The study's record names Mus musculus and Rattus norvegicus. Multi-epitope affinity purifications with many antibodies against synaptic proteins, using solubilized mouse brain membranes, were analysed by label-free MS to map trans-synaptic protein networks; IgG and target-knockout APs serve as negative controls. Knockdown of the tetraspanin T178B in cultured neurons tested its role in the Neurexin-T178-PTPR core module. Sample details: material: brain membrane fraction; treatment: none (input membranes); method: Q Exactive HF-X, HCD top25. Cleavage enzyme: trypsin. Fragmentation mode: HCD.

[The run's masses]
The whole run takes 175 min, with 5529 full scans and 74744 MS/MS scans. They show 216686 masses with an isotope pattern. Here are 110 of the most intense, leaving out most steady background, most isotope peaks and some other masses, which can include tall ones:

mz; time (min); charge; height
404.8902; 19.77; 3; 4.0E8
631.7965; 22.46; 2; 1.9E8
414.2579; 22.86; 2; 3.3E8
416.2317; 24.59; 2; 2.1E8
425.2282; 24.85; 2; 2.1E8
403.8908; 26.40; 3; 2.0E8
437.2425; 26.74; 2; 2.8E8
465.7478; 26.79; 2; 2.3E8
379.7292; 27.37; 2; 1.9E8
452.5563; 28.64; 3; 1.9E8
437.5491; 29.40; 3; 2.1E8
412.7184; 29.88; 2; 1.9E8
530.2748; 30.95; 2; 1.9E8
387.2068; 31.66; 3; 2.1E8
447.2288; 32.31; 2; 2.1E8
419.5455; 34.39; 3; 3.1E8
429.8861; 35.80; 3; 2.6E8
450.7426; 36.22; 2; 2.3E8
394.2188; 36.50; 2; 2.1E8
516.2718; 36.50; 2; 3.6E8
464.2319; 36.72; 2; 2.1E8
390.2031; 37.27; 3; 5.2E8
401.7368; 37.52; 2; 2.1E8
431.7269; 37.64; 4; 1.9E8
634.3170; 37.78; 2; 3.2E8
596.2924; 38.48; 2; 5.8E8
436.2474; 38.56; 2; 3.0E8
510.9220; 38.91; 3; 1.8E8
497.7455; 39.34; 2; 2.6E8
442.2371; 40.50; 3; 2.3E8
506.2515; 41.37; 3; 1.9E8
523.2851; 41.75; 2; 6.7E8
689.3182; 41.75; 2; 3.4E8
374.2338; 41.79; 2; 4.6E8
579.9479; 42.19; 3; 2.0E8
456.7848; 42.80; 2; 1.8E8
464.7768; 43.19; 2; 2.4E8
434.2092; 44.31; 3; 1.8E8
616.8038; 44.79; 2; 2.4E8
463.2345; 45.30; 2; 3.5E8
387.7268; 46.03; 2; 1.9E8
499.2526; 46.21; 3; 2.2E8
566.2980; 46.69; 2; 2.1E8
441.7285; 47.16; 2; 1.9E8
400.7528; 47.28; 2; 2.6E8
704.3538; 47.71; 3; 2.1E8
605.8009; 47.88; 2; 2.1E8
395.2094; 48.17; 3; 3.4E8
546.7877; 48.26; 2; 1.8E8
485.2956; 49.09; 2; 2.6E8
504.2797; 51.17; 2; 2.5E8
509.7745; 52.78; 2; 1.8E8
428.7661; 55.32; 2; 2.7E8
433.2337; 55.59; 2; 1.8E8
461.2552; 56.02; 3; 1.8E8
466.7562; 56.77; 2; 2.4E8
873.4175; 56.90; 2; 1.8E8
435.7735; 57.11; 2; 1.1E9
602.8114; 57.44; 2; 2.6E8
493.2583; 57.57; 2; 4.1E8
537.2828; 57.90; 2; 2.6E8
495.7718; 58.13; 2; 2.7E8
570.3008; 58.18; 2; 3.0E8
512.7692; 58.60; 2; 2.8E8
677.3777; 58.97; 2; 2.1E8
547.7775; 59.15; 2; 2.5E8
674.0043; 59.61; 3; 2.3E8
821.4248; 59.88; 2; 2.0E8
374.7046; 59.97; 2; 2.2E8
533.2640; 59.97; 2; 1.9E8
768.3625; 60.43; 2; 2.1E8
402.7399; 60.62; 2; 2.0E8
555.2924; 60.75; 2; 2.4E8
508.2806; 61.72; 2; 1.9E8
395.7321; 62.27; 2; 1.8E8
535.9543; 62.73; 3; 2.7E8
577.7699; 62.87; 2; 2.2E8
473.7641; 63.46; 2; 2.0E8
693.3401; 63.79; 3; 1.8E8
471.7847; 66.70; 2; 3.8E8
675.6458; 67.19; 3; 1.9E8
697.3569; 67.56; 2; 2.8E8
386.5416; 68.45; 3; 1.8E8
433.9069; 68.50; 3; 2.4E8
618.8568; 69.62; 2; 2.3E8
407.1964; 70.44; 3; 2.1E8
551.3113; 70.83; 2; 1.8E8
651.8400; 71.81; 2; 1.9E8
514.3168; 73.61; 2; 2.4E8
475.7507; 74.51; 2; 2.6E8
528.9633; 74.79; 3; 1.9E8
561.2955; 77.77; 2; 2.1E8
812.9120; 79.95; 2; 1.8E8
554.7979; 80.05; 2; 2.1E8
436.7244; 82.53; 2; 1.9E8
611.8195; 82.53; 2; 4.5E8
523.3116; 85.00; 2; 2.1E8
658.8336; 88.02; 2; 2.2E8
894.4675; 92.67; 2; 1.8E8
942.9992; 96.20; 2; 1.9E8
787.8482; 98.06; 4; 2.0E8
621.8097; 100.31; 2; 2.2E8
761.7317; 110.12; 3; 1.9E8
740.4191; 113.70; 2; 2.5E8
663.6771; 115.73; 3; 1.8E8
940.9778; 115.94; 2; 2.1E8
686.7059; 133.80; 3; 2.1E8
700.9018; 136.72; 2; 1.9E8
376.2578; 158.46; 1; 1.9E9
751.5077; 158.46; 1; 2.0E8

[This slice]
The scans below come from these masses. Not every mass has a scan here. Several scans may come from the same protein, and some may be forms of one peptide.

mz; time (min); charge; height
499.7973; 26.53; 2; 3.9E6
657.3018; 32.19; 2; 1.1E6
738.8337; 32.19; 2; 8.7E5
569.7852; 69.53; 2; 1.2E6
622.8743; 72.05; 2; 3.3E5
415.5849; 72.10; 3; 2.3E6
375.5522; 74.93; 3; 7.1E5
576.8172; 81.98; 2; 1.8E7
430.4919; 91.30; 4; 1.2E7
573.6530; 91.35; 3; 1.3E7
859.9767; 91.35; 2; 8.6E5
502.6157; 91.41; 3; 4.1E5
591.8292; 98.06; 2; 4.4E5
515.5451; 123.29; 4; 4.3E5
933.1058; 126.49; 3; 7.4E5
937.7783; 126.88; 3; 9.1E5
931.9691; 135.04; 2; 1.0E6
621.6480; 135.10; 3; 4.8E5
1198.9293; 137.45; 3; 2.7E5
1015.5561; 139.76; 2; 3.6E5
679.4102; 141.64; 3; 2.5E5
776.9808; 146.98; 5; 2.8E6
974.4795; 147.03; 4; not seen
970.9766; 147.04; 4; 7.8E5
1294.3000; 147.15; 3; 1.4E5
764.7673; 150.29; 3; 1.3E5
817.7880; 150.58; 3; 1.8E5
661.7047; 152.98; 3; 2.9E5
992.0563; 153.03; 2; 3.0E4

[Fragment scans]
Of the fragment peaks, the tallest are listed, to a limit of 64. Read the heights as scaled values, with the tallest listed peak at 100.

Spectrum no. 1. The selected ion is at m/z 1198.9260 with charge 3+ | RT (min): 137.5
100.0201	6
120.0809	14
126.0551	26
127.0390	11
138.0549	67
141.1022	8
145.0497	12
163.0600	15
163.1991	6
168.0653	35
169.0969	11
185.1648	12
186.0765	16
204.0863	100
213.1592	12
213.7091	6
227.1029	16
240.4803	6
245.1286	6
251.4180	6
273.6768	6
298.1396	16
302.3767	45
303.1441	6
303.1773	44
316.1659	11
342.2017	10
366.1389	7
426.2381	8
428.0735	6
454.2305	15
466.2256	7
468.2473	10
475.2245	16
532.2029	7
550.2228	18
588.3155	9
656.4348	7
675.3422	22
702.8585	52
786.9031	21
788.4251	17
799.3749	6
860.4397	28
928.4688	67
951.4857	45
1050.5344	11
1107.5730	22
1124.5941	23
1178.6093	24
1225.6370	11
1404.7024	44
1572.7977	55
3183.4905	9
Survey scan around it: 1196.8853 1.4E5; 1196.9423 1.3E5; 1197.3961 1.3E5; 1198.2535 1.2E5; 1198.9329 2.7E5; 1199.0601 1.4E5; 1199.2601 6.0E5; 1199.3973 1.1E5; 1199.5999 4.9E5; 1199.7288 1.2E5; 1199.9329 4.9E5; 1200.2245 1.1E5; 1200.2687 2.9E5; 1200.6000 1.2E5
Ranking: {"FLEVGSERPVTC[+57.0215]TLDGLFPAPEAGVYLSLGDQR picked at isotope +1": "90%"}
Annotated peaks: imm. F 120.0809, APE internal 298.1396, y2 303.1773, FPA internal 316.1659, LEV internal 342.2017, PEAGV internal 454.2305, PAPEA internal 466.2256, y4 475.2245, y5 588.3155, y6 675.3422, y13++ 702.8585, y15++ 786.9031, y7 788.4251, y16++ 860.4397, y8 951.4857, y10 1107.5730, y11 1178.6093, y13 1404.7024, y15 1572.7977

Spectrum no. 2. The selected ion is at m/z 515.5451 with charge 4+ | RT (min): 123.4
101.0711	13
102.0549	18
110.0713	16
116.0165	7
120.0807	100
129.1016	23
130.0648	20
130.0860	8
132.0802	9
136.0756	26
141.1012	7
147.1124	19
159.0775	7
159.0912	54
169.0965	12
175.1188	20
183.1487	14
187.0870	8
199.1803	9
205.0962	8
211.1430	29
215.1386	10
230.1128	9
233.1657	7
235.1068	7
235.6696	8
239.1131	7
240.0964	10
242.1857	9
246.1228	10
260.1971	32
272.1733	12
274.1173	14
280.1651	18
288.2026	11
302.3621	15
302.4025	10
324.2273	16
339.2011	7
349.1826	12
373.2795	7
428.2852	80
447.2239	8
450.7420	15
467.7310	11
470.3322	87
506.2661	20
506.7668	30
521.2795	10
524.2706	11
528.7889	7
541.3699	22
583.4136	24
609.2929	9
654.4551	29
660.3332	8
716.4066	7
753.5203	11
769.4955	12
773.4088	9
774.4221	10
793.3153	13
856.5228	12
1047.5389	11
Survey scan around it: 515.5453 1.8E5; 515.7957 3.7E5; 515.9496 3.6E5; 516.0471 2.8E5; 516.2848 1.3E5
Ranking: no reliable match

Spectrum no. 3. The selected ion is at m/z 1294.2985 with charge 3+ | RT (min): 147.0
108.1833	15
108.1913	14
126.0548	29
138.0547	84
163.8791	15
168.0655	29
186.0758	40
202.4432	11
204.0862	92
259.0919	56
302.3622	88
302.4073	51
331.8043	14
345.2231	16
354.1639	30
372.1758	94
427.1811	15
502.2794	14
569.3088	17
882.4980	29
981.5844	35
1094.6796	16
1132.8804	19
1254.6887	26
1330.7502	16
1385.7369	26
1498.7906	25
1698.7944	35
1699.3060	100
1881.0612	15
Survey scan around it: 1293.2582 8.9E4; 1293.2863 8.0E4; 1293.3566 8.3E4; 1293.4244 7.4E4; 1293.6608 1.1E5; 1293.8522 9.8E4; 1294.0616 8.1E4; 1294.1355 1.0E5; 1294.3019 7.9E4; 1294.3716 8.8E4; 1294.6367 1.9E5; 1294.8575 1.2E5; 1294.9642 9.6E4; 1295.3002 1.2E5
Ranking: {"EELLPAEETEQDKEHTC[+57.0215]ETLLMC[+57.0215]IVTVLSHGLR": "90%"}
Annotated peaks: b2 259.0919, y3 345.2231, b3-H2O 354.1639, b3 372.1758, PAEE internal 427.1811, y5 569.3088, y8 882.4980, y9 981.5844, y10 1094.6796, y11 1254.6887, y12 1385.7369, y13 1498.7906, y29++ 1698.7944, y29++ 13C 1699.3060

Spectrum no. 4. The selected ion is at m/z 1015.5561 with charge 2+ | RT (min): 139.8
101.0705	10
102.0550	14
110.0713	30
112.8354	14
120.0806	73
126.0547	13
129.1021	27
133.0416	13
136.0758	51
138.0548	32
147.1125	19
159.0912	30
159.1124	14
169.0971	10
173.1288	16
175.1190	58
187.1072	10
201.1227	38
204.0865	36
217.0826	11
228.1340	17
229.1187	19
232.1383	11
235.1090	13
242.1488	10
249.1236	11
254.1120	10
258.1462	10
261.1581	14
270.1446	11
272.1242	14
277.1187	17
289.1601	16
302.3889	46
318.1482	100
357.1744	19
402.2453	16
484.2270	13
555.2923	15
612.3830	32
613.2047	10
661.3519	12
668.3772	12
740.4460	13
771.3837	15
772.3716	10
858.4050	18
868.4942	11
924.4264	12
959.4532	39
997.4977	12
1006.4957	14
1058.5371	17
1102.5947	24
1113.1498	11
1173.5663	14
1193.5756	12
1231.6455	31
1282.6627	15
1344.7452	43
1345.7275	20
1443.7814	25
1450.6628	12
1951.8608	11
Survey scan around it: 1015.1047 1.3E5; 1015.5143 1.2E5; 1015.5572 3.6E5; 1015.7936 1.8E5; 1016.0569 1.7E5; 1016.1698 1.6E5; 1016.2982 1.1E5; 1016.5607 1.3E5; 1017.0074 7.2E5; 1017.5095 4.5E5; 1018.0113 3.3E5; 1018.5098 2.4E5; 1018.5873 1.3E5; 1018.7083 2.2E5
Ranking: {"LSWSLVLESFQQPLINR": "98%"}
Annotated peaks: imm. Q 101.0705, imm. E 102.0550, imm. F 120.0806, imm. W 159.0912, a2 173.1288, y1 175.1190, b2 201.1227, y2 289.1601, y3 402.2453, y5 612.3830, b6-H2O 668.3772, y6 740.4460, y7 868.4942, y9 1102.5947, y10 1231.6455, y11 1344.7452, y11 13C 1345.7275, y12 1443.7814

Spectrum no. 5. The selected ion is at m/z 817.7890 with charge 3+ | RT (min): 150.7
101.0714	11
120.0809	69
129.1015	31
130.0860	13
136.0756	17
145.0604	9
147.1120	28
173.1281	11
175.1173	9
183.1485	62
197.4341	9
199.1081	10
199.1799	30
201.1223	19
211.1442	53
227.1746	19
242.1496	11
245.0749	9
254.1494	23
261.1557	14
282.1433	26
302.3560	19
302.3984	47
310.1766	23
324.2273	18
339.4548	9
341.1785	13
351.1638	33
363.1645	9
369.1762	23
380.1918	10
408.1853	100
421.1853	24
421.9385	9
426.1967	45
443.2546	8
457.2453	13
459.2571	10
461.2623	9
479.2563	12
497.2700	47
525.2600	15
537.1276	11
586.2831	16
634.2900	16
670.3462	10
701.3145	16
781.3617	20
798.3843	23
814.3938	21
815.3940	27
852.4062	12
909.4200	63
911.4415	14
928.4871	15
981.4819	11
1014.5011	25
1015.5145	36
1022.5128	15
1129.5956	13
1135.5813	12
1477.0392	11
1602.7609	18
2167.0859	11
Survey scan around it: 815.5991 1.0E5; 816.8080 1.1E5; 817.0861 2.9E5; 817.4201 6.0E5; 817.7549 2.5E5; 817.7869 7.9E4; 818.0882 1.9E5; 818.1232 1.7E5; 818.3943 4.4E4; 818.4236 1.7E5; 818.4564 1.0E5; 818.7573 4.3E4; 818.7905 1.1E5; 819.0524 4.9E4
Ranking: {"LIFSVGLQPTLFLLGAFNVC[+57.0215]NK": "99%"}
Annotated peaks: imm. Q 101.0714, imm. F 120.0809, y1-H2O 129.1015, y1-NH3 130.0860, y1 147.1120, a2 199.1799, b2 227.1746, LGA internal 242.1496, y2 261.1557, y3 421.1853, b4-H2O 443.2546, PTLF internal 459.2571, b4 461.2623, y5 634.2900, y6 781.3617, y7 852.4062, y8 909.4200, y9 1022.5128, y10 1135.5813

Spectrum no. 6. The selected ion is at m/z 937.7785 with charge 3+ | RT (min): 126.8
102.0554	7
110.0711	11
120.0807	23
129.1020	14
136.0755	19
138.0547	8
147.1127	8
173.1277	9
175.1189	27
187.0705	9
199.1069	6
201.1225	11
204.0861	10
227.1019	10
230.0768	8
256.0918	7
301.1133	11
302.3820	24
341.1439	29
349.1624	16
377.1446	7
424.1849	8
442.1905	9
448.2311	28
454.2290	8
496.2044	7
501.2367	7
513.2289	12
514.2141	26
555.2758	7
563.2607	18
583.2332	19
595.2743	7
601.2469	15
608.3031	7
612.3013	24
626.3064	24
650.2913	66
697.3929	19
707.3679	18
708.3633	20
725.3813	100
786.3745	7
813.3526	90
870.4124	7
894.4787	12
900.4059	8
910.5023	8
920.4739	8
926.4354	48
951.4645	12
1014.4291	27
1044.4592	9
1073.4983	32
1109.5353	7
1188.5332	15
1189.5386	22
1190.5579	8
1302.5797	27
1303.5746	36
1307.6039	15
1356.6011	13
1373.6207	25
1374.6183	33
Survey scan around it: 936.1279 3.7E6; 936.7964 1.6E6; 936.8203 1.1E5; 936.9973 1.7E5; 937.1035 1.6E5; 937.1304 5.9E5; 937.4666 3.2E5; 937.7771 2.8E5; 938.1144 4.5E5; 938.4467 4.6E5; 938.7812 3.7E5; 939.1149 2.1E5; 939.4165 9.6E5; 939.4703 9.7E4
Ranking: {"LPNETAVPETGESLANDFLYSDVC[+71.0371]R": "90%"}
Annotated peaks: imm. E 102.0554, imm. F 120.0807, imm. Y 136.0755, SL-CO internal 173.1277, y1 175.1189, GE internal 187.0705, PE-CO internal 199.1069, SL internal 201.1225, PE internal 227.1019, ND internal 230.0768, AND internal 301.1133, PNE internal 341.1439, y2 349.1624, NDF internal 377.1446, PNET internal 442.1905, y3 448.2311, b4 454.2290, PNETA internal 513.2289, PETGE internal 514.2141, b5 555.2758, y4 563.2607, PETGES internal 601.2469, b6-H2O 608.3031, PNETAV internal 612.3013, b6 626.3064, y5 650.2913, a7 697.3929, b7-H2O 707.3679, b7-NH3 708.3633, b7 725.3813, y6 813.3526, y7 926.4354, b9 951.4645, y8 1073.4983, b11 1109.5353, y9 1188.5332, y10 1302.5797, y10 13C 1303.5746, b13-H2O 1307.6039, y11-NH3 1356.6011, y11 1373.6207, y11 13C 1374.6183

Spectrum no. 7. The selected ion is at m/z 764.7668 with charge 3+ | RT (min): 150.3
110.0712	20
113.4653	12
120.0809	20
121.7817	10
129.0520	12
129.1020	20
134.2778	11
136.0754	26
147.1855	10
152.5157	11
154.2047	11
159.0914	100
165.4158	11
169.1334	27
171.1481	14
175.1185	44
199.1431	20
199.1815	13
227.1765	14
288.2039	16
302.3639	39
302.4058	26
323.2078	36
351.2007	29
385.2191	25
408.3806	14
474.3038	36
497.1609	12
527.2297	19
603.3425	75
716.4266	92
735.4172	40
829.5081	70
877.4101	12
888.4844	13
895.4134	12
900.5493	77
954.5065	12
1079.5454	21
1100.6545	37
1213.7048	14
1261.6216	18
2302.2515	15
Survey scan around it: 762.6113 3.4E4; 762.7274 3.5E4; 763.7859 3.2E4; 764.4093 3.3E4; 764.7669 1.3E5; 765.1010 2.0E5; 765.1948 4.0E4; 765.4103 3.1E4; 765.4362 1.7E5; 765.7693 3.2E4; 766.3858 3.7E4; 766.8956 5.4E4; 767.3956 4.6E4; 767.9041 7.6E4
Ranking: {"VVWPGPVPSC[+57.0215]LSLALLESVLR": "99%"}
Annotated peaks: imm. W 159.0914, a2 171.1481, y1 175.1185, b2 199.1431, LL-CO internal 199.1815, LL internal 227.1765, y2 288.2039, PGPV internal 351.2007, b3 385.2191, y4 474.3038, y5 603.3425, y6 716.4266, b7 735.4172, y7 829.5081, y8 900.5493, y18++ 954.5065, b10 1079.5454, y10 1100.6545, b12-H2O 1261.6216

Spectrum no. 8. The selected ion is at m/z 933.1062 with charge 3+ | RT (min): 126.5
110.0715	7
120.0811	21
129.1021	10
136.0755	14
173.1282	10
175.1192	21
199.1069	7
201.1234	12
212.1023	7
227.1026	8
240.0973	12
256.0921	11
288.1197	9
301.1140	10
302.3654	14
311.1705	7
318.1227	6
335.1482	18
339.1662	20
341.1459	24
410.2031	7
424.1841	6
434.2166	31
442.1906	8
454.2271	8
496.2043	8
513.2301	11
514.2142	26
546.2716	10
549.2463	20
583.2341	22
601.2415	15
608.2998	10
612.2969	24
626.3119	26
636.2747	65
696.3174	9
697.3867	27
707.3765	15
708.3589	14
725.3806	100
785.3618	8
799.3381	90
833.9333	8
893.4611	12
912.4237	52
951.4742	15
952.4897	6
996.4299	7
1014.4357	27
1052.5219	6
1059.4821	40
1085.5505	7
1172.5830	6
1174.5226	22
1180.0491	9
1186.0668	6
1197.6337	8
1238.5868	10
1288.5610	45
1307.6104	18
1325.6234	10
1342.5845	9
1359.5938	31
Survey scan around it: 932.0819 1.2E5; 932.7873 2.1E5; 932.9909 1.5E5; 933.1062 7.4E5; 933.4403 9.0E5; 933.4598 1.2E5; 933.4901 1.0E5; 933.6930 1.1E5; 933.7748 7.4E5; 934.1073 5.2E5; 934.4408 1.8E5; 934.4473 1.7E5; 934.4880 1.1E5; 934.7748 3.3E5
Compared with scan 6, the neutral mass is about 14.02 Da lighter. Shared peaks include that scan's b4, b6, b7, b9 and y1. Shifted by that mass: scan 6's y2 to 335.1482, y3 to 434.2166, y4 to 549.2463, y5 to 636.2747, y6 to 799.3381.
Ranking: {"LPNETAVPETGESLANDFLYSDVC[+57.0215]R": "99%"}
Annotated peaks: imm. F 120.0811, imm. Y 136.0755, SL-CO internal 173.1282, y1 175.1192, PE-CO internal 199.1069, SL internal 201.1234, PN internal 212.1023, PE internal 227.1026, ETG internal 288.1197, AND internal 301.1140, y2-NH3 318.1227, y2 335.1482, PNE internal 341.1459, y3 434.2166, PNET internal 442.1906, b4 454.2271, PNETA internal 513.2301, PETGE internal 514.2142, y4 549.2463, PETGES internal 601.2415, b6-H2O 608.2998, PNETAV internal 612.2969, b6 626.3119, y5 636.2747, a7 697.3867, b7-H2O 707.3765, b7-NH3 708.3589, b7 725.3806, y6 799.3381, y7 912.4237, b9 951.4742, b9 13C 952.4897, b10 1052.5219, y8 1059.4821, y9 1174.5226, b12 1238.5868, y10 1288.5610, b13-H2O 1307.6104, b13 1325.6234, y11 1359.5938

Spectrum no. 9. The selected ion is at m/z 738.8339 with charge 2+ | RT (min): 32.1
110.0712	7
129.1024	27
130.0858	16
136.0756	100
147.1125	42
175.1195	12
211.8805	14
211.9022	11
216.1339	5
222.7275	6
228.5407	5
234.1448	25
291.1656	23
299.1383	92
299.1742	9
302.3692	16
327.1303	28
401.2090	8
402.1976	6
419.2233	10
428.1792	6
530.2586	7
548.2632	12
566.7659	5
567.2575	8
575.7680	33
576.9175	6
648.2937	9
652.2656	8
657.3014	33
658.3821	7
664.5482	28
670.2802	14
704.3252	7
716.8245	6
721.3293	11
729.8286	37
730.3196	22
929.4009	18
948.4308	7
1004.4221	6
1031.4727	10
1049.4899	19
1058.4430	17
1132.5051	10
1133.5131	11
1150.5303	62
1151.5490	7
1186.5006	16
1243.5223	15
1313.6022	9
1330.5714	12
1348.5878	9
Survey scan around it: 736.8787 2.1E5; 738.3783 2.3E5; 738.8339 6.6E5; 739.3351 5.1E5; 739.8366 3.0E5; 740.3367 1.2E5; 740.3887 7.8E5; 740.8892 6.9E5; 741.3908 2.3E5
Ranking: {"YYTTERDEQGSK": "99%"}
Annotated peaks: y1-H2O 129.1024, y1-NH3 130.0858, imm. Y 136.0756, y1 147.1125, y2-H2O 216.1339, y2 234.1448, y3 291.1656, a2 299.1383, b2 327.1303, y4-H2O 401.2090, y4-NH3 402.1976, y4 419.2233, b3 428.1792, y5-H2O 530.2586, y5 548.2632, y10-H2O++ 566.7659, y10-NH3++ 567.2575, y10++ 575.7680, y11-H2O++ 648.2937, y11++ 657.3014, precursor-H2O++ 729.8286, precursor-NH3++ 730.3196, b7 929.4009, y8 948.4308, y9-H2O 1031.4727, y9 1049.4899, b8 1058.4430, y10-H2O 1132.5051, y10-NH3 1133.5131, y10 1150.5303, y10 13C 1151.5490, b9 1186.5006, b10 1243.5223, y11 1313.6022, b11 1330.5714

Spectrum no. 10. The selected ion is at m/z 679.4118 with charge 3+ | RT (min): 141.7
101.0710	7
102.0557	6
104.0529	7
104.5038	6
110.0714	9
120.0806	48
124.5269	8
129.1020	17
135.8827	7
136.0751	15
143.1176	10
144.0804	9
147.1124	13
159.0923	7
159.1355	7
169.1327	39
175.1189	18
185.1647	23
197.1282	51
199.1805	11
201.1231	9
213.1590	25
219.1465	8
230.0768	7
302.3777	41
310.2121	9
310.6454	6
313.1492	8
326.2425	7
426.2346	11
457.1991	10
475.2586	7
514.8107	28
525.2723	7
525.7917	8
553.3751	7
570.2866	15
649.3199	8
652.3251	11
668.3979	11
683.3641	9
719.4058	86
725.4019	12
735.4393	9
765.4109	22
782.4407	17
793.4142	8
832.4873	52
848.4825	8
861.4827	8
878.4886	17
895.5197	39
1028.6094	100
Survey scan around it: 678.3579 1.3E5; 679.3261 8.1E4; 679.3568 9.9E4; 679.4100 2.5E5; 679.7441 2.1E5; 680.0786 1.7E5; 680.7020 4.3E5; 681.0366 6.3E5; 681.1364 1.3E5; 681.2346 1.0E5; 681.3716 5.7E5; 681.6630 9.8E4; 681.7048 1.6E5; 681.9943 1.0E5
Ranking: {"VLILNDNLIPVLPTNLFK": "99%"}
Annotated peaks: imm. F 120.0806, y1-H2O 129.1020, y1 147.1124, PV-CO internal 169.1327, a2 185.1647, PV internal 197.1282, b2 213.1590, ND internal 230.0768, IPV internal 310.2121, PTN internal 313.1492, b3 326.2425, LPTN internal 426.2346, LNDN internal 457.1991, y9++ 514.8107, b5 553.3751, b6 668.3979, y6 719.4058, b7-NH3 765.4109, b7 782.4407, y7 832.4873, b8-NH3 878.4886, b8 895.5197, y9 1028.6094

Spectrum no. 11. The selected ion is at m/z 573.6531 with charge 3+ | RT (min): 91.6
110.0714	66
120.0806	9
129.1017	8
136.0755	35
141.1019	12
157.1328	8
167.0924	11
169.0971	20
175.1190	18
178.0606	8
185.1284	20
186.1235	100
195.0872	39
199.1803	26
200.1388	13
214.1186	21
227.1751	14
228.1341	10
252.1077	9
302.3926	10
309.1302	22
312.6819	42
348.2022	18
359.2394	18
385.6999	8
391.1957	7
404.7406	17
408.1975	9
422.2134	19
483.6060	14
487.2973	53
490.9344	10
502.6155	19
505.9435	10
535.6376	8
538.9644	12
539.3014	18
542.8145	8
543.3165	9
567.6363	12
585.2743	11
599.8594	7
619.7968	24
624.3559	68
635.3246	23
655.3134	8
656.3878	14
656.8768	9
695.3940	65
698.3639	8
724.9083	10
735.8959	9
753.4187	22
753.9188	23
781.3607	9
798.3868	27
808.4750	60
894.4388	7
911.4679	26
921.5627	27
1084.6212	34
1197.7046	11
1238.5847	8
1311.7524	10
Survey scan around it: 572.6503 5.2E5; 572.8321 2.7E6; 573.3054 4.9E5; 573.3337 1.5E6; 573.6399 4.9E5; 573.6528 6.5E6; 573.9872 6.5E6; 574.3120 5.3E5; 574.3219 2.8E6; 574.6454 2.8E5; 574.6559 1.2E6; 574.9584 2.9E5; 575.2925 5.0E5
Ranking: {"NVGHNIYILAHQLAR": "99%"}
Annotated peaks: imm. H 110.0714, imm. Y 136.0755, LA-CO internal 157.1328, GH-CO internal 167.0924, y1 175.1190, LA internal 185.1284, a2 186.1235, GH internal 195.0872, IL-CO internal 199.1803, NI-CO internal 200.1388, b2 214.1186, IL internal 227.1751, NI internal 228.1341, HN internal 252.1077, GHN internal 309.1302, y5++ 312.6819, y6++ 348.2022, y3 359.2394, NIY internal 391.1957, y7++ 404.7406, b4 408.1975, GHNI internal 422.2134, y12+++ 483.6060, y4 487.2973, y13+++ 502.6155, y14+++ 535.6376, b10-H2O++ 539.3014, y9++ 542.8145, y9++ 13C 543.3165, y5 624.3559, b6 635.3246, y6 695.3940, y12++ 724.9083, y13++ 753.4187, y13++ 13C 753.9188, b7-NH3 781.3607, b7 798.3868, y7 808.4750, b8-NH3 894.4388, b8 911.4679, y8 921.5627, y9 1084.6212, y10 1197.7046, y11 1311.7524

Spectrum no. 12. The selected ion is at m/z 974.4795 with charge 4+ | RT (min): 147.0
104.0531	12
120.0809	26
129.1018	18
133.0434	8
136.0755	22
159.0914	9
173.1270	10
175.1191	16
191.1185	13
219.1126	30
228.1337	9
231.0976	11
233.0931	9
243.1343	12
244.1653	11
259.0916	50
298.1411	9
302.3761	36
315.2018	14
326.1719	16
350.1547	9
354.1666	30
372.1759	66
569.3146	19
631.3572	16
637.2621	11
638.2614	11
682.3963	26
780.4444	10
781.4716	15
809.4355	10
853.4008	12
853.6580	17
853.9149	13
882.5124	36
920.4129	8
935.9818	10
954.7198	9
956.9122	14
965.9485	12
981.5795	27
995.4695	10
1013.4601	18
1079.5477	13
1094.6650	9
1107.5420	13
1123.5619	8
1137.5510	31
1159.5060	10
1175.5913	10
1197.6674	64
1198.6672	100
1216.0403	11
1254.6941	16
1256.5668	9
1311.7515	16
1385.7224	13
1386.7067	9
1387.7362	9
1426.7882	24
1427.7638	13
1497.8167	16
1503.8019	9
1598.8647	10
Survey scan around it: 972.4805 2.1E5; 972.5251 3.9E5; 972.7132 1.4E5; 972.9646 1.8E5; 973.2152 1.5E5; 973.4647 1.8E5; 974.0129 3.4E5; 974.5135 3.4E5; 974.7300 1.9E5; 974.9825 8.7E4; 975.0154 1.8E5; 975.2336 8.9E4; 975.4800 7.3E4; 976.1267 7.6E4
Ranking: not identified

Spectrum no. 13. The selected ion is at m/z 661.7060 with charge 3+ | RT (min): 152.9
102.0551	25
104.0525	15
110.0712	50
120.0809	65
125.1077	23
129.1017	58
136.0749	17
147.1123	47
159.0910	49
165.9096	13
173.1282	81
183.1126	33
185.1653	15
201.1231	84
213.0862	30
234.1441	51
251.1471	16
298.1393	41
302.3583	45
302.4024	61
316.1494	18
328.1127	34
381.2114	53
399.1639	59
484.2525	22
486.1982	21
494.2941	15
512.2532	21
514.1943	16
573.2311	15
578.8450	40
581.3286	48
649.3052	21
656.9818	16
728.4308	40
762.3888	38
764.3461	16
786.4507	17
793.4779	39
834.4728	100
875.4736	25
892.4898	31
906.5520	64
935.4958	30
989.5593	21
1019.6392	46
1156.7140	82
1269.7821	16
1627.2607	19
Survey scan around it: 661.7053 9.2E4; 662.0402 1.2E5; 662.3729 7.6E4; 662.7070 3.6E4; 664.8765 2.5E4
Ranking: {"LSDPDWIHLILVSIFSK": "99%"}
Annotated peaks: imm. H 110.0712, imm. F 120.0809, y1-H2O 129.1017, y1 147.1123, imm. W 159.0910, a2 173.1282, b2-H2O 183.1126, b2 201.1231, DP internal 213.0862, y2 234.1441, IH internal 251.1471, b3-H2O 298.1393, b3 316.1494, DPD internal 328.1127, y3 381.2114, PDW internal 399.1639, y4 494.2941, PDWI internal 512.2532, DPDW internal 514.1943, y10++ 578.8450, y5 581.3286, PDWIH internal 649.3052, y12++ 728.4308, PDWIHL internal 762.3888, y7 793.4779, y14++ 834.4728, b15++ 875.4736, y8 906.5520, y16++ 935.4958, y9 1019.6392, y10 1156.7140, y11 1269.7821

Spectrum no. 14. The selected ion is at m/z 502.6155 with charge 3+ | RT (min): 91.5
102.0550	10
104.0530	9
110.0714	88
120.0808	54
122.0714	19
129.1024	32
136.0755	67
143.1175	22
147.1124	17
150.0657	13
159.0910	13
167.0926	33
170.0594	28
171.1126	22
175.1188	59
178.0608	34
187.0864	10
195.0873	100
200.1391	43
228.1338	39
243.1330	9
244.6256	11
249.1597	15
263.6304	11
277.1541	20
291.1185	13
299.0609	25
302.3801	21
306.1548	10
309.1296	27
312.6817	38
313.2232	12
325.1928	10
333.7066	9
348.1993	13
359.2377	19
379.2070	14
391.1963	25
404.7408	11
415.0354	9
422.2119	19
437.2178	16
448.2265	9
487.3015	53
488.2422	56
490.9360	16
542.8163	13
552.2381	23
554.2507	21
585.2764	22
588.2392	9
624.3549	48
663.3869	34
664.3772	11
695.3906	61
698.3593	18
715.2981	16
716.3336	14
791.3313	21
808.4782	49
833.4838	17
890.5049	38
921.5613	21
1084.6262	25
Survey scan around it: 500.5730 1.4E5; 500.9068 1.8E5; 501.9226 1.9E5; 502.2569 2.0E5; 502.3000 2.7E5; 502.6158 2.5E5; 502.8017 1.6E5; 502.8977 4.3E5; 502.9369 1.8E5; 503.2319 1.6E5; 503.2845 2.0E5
Against scan 11, the neutral mass is about 213.11 Da lighter. The peaks in common include scan 11's y5++, y6, y6++, y7, y7++, y8, y9 and y9++. Moved by the same mass: that scan's b4 to 195.0873 (b2 here), b6 to 422.2119 (b4 here), b7 to 585.2764 (b5 here), b8 to 698.3593 (b6 here).
Ranking: {"GHNIYILAHQLAR": "99%"}
Annotated peaks: imm. H 110.0714, imm. Y 136.0755, a2 167.0926, y1 175.1188, b2 195.0873, NI-CO internal 200.1391, NI internal 228.1338, IY-CO internal 249.1597, IY internal 277.1541, b3-H2O 291.1185, b3 309.1296, y5++ 312.6817, y6++ 348.1993, y3 359.2377, HQL internal 379.2070, NIY internal 391.1963, y7++ 404.7408, b4 422.2119, y4 487.3015, y9++ 542.8163, b5 585.2764, y5 624.3549, y6 695.3906, b6 698.3593, y7 808.4782, y8 921.5613, y9 1084.6262

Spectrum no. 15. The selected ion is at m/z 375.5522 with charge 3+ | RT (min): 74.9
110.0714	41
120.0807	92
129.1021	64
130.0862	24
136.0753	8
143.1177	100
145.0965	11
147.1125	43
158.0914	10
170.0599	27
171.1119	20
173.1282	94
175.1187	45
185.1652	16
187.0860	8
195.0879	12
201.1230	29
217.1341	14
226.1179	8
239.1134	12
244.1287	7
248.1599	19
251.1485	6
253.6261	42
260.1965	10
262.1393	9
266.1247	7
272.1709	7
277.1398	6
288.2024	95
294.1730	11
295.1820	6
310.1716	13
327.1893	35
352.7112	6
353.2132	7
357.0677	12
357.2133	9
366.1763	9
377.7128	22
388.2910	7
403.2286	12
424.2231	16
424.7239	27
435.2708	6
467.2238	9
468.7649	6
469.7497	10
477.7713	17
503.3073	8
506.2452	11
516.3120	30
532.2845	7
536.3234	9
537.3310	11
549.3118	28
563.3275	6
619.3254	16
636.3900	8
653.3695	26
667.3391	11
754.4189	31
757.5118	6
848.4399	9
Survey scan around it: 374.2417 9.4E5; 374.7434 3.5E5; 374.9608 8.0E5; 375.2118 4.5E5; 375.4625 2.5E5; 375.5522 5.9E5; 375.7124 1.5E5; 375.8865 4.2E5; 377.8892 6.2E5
Ranking: {"AVSLTHLDLR": "99%"}
Annotated peaks: imm. H 110.0714, a2 143.1177, y1-NH3 158.0914, b2 171.1119, y1 175.1187, y2 288.2024, y5++ 327.1893, b7-H2O++ 352.7112, b4-H2O 353.2132, HLD internal 366.1763, y6++ 377.7128, y3 403.2286, THLD internal 467.2238, y8-H2O++ 468.7649, y8++ 477.7713, y4 516.3120, y5 653.3695, y6 754.4189

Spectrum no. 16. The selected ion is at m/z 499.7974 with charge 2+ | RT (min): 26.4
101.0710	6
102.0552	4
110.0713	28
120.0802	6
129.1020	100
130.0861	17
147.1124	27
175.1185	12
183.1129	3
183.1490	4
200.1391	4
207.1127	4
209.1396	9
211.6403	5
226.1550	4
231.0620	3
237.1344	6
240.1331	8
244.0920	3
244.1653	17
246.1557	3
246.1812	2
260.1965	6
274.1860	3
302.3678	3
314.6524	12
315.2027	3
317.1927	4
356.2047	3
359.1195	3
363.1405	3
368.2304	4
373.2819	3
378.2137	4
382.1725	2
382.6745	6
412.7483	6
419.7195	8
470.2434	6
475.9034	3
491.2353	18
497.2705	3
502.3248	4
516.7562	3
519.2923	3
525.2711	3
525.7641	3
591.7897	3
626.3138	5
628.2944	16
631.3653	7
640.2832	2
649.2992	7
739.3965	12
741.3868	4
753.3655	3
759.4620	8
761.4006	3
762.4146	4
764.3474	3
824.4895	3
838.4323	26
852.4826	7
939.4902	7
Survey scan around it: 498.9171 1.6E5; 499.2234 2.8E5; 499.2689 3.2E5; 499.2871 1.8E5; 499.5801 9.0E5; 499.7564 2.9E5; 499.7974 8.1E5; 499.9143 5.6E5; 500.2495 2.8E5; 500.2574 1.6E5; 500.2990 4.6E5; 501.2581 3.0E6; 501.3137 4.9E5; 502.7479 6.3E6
Ranking: {"[-17.0265]-QKKEEILK": "95%"}
Annotated peaks: imm. Q 101.0710, imm. E 102.0552, y1-H2O 129.1020, y1-NH3 130.0861, y1 147.1124, b2 240.1331, y2 260.1965, b3 368.2304, y3 373.2819, b4 497.2705, y4 502.3248, b5 626.3138, y5 631.3653, b6 739.3965, y6 759.4620, a7 824.4895, b7 852.4826

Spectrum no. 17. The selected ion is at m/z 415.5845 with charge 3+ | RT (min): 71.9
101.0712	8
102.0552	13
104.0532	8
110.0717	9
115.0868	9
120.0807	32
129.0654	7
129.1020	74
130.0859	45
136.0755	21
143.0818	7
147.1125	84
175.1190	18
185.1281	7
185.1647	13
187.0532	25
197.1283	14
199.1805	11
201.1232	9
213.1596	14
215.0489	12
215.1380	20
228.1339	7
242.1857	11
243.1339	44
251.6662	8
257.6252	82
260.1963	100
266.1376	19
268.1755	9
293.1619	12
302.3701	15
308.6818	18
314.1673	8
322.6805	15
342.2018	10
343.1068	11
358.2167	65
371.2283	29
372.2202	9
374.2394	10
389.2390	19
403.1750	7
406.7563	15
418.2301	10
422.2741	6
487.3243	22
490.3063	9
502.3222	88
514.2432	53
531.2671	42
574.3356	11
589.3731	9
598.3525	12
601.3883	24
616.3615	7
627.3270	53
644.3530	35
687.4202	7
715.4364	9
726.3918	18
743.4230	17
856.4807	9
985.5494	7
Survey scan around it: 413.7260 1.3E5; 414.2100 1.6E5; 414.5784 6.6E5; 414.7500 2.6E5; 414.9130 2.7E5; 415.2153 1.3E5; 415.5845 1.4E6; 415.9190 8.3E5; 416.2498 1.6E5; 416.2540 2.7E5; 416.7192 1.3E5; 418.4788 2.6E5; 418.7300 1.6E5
Ranking: {"KRMDLVLELK": "99%"}
Annotated peaks: imm. E 102.0552, imm. M 104.0532, y1-H2O 129.1020, y1-NH3 130.0859, y1 147.1125, LV-CO internal 185.1647, LV internal 213.1596, LE-CO internal 215.1380, y2-H2O 242.1857, LE internal 243.1339, y4++ 251.6662, b4-NH3++ 257.6252, y2 260.1963, b4++ 266.1376, b2-NH3 268.1755, b5-NH3++ 314.1673, b5++ 322.6805, VLE internal 342.2018, y3-H2O 371.2283, y3 389.2390, RMD internal 403.1750, y4 502.3222, b4-NH3 514.2432, b4 531.2671, y5 601.3883, a5 616.3615, b5-NH3 627.3270, b5 644.3530, a6 715.4364, b6-NH3 726.3918, b6 743.4230, b8 985.5494

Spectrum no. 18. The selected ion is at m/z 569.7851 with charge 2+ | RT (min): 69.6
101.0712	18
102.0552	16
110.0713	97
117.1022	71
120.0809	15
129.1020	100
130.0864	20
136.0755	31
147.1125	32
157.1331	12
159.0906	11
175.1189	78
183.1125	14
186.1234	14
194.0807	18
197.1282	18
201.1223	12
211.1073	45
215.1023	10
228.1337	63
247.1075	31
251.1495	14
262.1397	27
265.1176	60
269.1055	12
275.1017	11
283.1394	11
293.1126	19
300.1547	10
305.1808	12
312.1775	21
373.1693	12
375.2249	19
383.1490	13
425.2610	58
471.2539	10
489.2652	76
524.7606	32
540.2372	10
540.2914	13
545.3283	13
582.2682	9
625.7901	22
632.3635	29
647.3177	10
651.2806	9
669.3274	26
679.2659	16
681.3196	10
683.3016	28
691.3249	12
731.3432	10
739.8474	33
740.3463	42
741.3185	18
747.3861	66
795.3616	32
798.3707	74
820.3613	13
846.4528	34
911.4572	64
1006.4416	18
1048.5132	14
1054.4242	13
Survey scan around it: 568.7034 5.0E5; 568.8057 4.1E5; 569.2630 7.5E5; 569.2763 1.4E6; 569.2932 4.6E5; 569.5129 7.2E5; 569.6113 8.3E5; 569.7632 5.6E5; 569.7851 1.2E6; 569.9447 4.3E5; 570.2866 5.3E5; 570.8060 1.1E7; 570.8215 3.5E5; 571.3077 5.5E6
Ranking: {"EYVDSGLLDK": "99%"}
Annotated peaks: a1 102.0552, y1-H2O 129.1020, y1-NH3 130.0864, imm. Y 136.0755, y1 147.1125, y2 262.1397, a2 265.1176, b2-H2O 275.1017, b2 293.1126, DSGL internal 373.1693, y3 375.2249, y5 545.3283, y6 632.3635, y7 747.3861, y8 846.4528

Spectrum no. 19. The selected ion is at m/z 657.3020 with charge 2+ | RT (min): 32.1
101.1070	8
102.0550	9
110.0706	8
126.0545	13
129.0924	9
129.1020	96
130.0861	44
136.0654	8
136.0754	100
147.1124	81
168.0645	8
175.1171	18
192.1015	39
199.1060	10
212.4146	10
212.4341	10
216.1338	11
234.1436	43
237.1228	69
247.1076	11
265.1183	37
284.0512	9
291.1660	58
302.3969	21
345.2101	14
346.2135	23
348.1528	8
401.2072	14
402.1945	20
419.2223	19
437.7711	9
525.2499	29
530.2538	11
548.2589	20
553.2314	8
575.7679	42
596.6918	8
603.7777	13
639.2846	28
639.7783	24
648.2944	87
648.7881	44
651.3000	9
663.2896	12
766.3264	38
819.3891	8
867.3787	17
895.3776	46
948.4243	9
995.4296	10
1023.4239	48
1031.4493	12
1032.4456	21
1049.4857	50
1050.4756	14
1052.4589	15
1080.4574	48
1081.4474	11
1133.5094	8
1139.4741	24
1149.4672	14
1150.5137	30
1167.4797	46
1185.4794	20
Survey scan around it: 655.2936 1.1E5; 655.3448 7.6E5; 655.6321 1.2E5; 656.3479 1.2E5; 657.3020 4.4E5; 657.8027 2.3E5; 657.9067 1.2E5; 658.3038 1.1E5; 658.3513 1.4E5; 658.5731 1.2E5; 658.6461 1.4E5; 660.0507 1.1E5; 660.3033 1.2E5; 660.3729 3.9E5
Relative to scan 9, this peptide measures about 163.06 Da lighter. The two peak together, so the shorter may have broken off the longer in the ion source. Shared peaks include scan 9's y2, y3, y4, y5, y8, y9, y10 and y10++. Moved by the same mass: scan 9's b3 to 265.1183 (b2 here), b7 to 766.3264 (b6 here), b8 to 895.3776 (b7 here), b9 to 1023.4239 (b8 here), b10 to 1080.4574 (b9 here).
Ranking: {"YTTERDEQGSK": "99%"}
Annotated peaks: imm. K 101.1070, imm. E 102.0550, y1-H2O 129.1020, y1-NH3 130.0861, imm. Y 136.0754, y1 147.1124, y2-H2O 216.1338, y2 234.1436, a2 237.1228, b2-H2O 247.1076, b2 265.1183, y3 291.1660, b3-H2O 348.1528, y4-H2O 401.2072, y4-NH3 402.1945, y4 419.2223, y9++ 525.2499, y5-H2O 530.2538, y5 548.2589, y10++ 575.7679, precursor-H2O++ 648.2944, precursor-NH3++ 648.7881, b5 651.3000, y6 663.2896, b6 766.3264, y7 819.3891, a7 867.3787, b7 895.3776, y8 948.4243, a8 995.4296, b8 1023.4239, y9-H2O 1031.4493, y9-NH3 1032.4456, y9 1049.4857, y9 13C 1050.4756, a9 1052.4589, b9 1080.4574, b9 13C 1081.4474, y10-NH3 1133.5094, a10 1139.4741, b10-H2O 1149.4672, y10 1150.5137, b10 1167.4797

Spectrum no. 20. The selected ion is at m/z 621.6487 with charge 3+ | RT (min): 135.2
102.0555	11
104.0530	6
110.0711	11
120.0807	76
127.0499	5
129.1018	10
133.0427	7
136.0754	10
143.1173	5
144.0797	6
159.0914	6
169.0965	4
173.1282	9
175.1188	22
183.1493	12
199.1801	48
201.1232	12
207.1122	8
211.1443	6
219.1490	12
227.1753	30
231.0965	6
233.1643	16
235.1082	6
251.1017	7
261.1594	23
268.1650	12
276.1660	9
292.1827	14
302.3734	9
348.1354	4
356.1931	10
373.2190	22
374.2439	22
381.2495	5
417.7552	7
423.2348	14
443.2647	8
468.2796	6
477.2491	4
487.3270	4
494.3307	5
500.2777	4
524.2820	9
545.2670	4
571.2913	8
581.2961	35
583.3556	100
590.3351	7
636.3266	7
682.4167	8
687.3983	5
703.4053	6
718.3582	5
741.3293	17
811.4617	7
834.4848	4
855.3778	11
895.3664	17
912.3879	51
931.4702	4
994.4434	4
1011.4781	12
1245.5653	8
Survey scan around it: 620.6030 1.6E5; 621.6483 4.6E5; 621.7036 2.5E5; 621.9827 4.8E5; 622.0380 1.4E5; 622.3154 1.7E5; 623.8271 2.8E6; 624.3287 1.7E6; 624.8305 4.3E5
Ranking: {"IIFLMSFVGNC[+57.0215]GTFTR": "99%"}
Annotated peaks: imm. M 104.0530, imm. F 120.0807, imm. C(cam) 133.0427, y1 175.1188, a2 199.1801, SF-CO internal 207.1122, b2 227.1753, IF-CO internal 233.1643, SF internal 235.1082, IF internal 261.1594, y2 276.1660, b3 374.2439, y3 423.2348, b4 487.3270, y4 524.2820, y6 741.3293, y7 855.3778, y8-NH3 895.3664, y9-NH3 994.4434, y11 1245.5653
Probably mixed in: LSPAVLLSGLTEVPIPTR (3+), giving b2 201.1232, y3 373.2190, b5 468.2796, y5 583.3556, y6 682.4167, y7 811.4617

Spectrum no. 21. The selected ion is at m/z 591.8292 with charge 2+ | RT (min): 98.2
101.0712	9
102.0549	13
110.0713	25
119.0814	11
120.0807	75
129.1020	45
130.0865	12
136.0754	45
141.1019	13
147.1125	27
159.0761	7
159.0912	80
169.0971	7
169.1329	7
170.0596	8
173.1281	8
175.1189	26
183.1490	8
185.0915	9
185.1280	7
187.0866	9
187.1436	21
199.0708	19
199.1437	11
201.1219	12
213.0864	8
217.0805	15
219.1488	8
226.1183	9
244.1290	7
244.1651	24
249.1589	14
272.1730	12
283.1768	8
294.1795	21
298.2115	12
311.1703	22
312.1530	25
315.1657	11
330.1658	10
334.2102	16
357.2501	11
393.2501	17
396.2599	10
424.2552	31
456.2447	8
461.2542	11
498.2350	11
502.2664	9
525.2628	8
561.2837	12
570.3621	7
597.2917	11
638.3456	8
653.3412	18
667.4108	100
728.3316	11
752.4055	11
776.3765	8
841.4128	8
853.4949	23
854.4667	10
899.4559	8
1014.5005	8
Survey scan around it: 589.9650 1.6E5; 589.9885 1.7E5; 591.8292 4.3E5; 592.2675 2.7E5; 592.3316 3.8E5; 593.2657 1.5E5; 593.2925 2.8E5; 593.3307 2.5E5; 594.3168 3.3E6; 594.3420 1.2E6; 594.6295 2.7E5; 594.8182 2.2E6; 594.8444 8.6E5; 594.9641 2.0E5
Ranking: {"ESIWPGGVLPK": "99%"}
Annotated peaks: a1 102.0549, y1-H2O 129.1020, y1-NH3 130.0865, y1 147.1125, imm. W 159.0912, b2-H2O 199.0708, b2 217.0805, y2 244.1651, PGGV internal 311.1703, b3-H2O 312.1530, b3 330.1658, y7++ 334.2102, y3 357.2501, PGGVL internal 424.2552, b4-H2O 498.2350, y6 570.3621, y7 667.4108, y8 853.4949

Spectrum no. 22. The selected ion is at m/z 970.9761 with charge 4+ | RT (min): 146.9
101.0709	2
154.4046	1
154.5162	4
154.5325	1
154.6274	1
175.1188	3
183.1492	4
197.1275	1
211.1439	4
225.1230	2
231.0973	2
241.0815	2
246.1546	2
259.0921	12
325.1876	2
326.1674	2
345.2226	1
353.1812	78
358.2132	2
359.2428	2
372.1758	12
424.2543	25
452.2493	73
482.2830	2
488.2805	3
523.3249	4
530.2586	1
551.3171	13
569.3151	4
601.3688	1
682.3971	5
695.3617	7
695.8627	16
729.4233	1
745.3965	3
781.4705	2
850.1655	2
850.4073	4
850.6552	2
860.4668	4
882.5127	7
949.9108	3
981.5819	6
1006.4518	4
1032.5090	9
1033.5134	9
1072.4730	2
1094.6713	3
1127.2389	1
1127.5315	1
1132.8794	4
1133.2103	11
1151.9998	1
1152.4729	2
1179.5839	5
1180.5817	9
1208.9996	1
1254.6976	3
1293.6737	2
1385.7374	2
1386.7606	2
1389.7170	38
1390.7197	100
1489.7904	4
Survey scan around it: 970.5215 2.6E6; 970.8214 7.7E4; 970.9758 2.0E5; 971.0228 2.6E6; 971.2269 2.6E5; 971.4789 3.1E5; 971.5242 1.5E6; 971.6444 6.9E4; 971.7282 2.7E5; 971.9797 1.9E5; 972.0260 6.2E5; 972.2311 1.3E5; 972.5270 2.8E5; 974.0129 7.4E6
The same neutral mass as scan 3, at another charge and at about the same time. Recurring here: that scan's b3, y3, y5, y8, y9, y10, y11 and y12.
Ranking: {"EELLPAEETEQDKEHTC[+57.0215]ETLLMC[+57.0215]IVTVLSHGLR": "90%"}
Annotated peaks: imm. Q 101.0709, y1 175.1188, a2 231.0973, b2-H2O 241.0815, b2 259.0921, y3 345.2226, b3 372.1758, y4 482.2830, y5 569.3151, y6 682.3971, y7 781.4705, y8 882.5127, y9 981.5819, y10 1094.6713, y29+++ 1132.8794, y29+++ 13C 1133.2103, y11 1254.6976, y12 1385.7374, y12 13C 1386.7606

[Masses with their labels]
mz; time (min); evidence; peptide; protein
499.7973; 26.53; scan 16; [-17.0265]-QKKEEILK; Itpr1 (or a close relative)
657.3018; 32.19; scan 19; YTTERDEQGSK; Itpr1
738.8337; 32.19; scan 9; YYTTERDEQGSK; Itpr1
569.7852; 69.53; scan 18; EYVDSGLLDK; Snx19
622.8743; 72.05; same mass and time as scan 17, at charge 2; KRMDLVLELK; Itpr1
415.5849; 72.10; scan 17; KRMDLVLELK; Itpr1
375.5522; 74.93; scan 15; AVSLTHLDLR; Slitrk3
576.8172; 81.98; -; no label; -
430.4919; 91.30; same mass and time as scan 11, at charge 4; NVGHNIYILAHQLAR; Itpr1
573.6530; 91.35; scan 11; NVGHNIYILAHQLAR; Itpr1
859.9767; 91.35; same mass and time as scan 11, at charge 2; NVGHNIYILAHQLAR; Itpr1
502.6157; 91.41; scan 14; GHNIYILAHQLAR; Itpr1 (or a close relative)
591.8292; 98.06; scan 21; ESIWPGGVLPK; Snx19
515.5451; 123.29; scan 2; no label; -
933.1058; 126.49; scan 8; LPNETAVPETGESLANDFLYSDVC[+57.0215]R; Itpr1
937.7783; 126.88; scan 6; LPNETAVPETGESLANDFLYSDVC[+71.0371]R; Itpr1
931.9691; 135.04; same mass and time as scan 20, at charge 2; IIFLMSFVGNC[+57.0215]GTFTR; Itpr1
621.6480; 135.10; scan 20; IIFLMSFVGNC[+57.0215]GTFTR; Itpr1
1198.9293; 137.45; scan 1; FLEVGSERPVTC[+57.0215]TLDGLFPAPEAGVYLSLGDQR picked at isotope +1; Icam5
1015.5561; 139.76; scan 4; LSWSLVLESFQQPLINR; Snx19
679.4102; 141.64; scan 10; VLILNDNLIPVLPTNLFK; Slitrk3
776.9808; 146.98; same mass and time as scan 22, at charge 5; EELLPAEETEQDKEHTC[+57.0215]ETLLMC[+57.0215]IVTVLSHGLR; Itpr1
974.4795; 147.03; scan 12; no label; -
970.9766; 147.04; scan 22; EELLPAEETEQDKEHTC[+57.0215]ETLLMC[+57.0215]IVTVLSHGLR; Itpr1
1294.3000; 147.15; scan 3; EELLPAEETEQDKEHTC[+57.0215]ETLLMC[+57.0215]IVTVLSHGLR; Itpr1
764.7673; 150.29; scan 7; VVWPGPVPSC[+57.0215]LSLALLESVLR; Dennd4b
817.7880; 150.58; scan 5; LIFSVGLQPTLFLLGAFNVC[+57.0215]NK; Itpr1
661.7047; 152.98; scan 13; LSDPDWIHLILVSIFSK; Snx19
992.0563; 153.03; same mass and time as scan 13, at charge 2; LSDPDWIHLILVSIFSK; Snx19

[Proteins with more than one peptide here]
- Scans 3, 5, 6, 8, 9, 11, 14, 16, 17, 19, 20 and 22: 10 peptides of Inositol 1,4,5-trisphosphate-gated calcium channel ITPR1 (Itpr1, P11881). These scans cover residues 2079-2088, 2150-2164, 2227-2238, 2343-2380, 2473-2497, 2511-2543 and 2600-2607 of its 2749 residues. 2 of the peptides could also come from a close relative.
- Scans 4, 13, 18 and 21: 4 peptides of Sorting nexin-19 (Snx19, Q6P4T1). These scans cover residues 255-271, 798-807, 887-897 and 938-954 of its 997 residues.
- Scans 10 and 15: 2 peptides of SLIT and NTRK-like protein 3 (Slitrk3, Q810B9). These scans cover residues 178-205 of its 980 residues.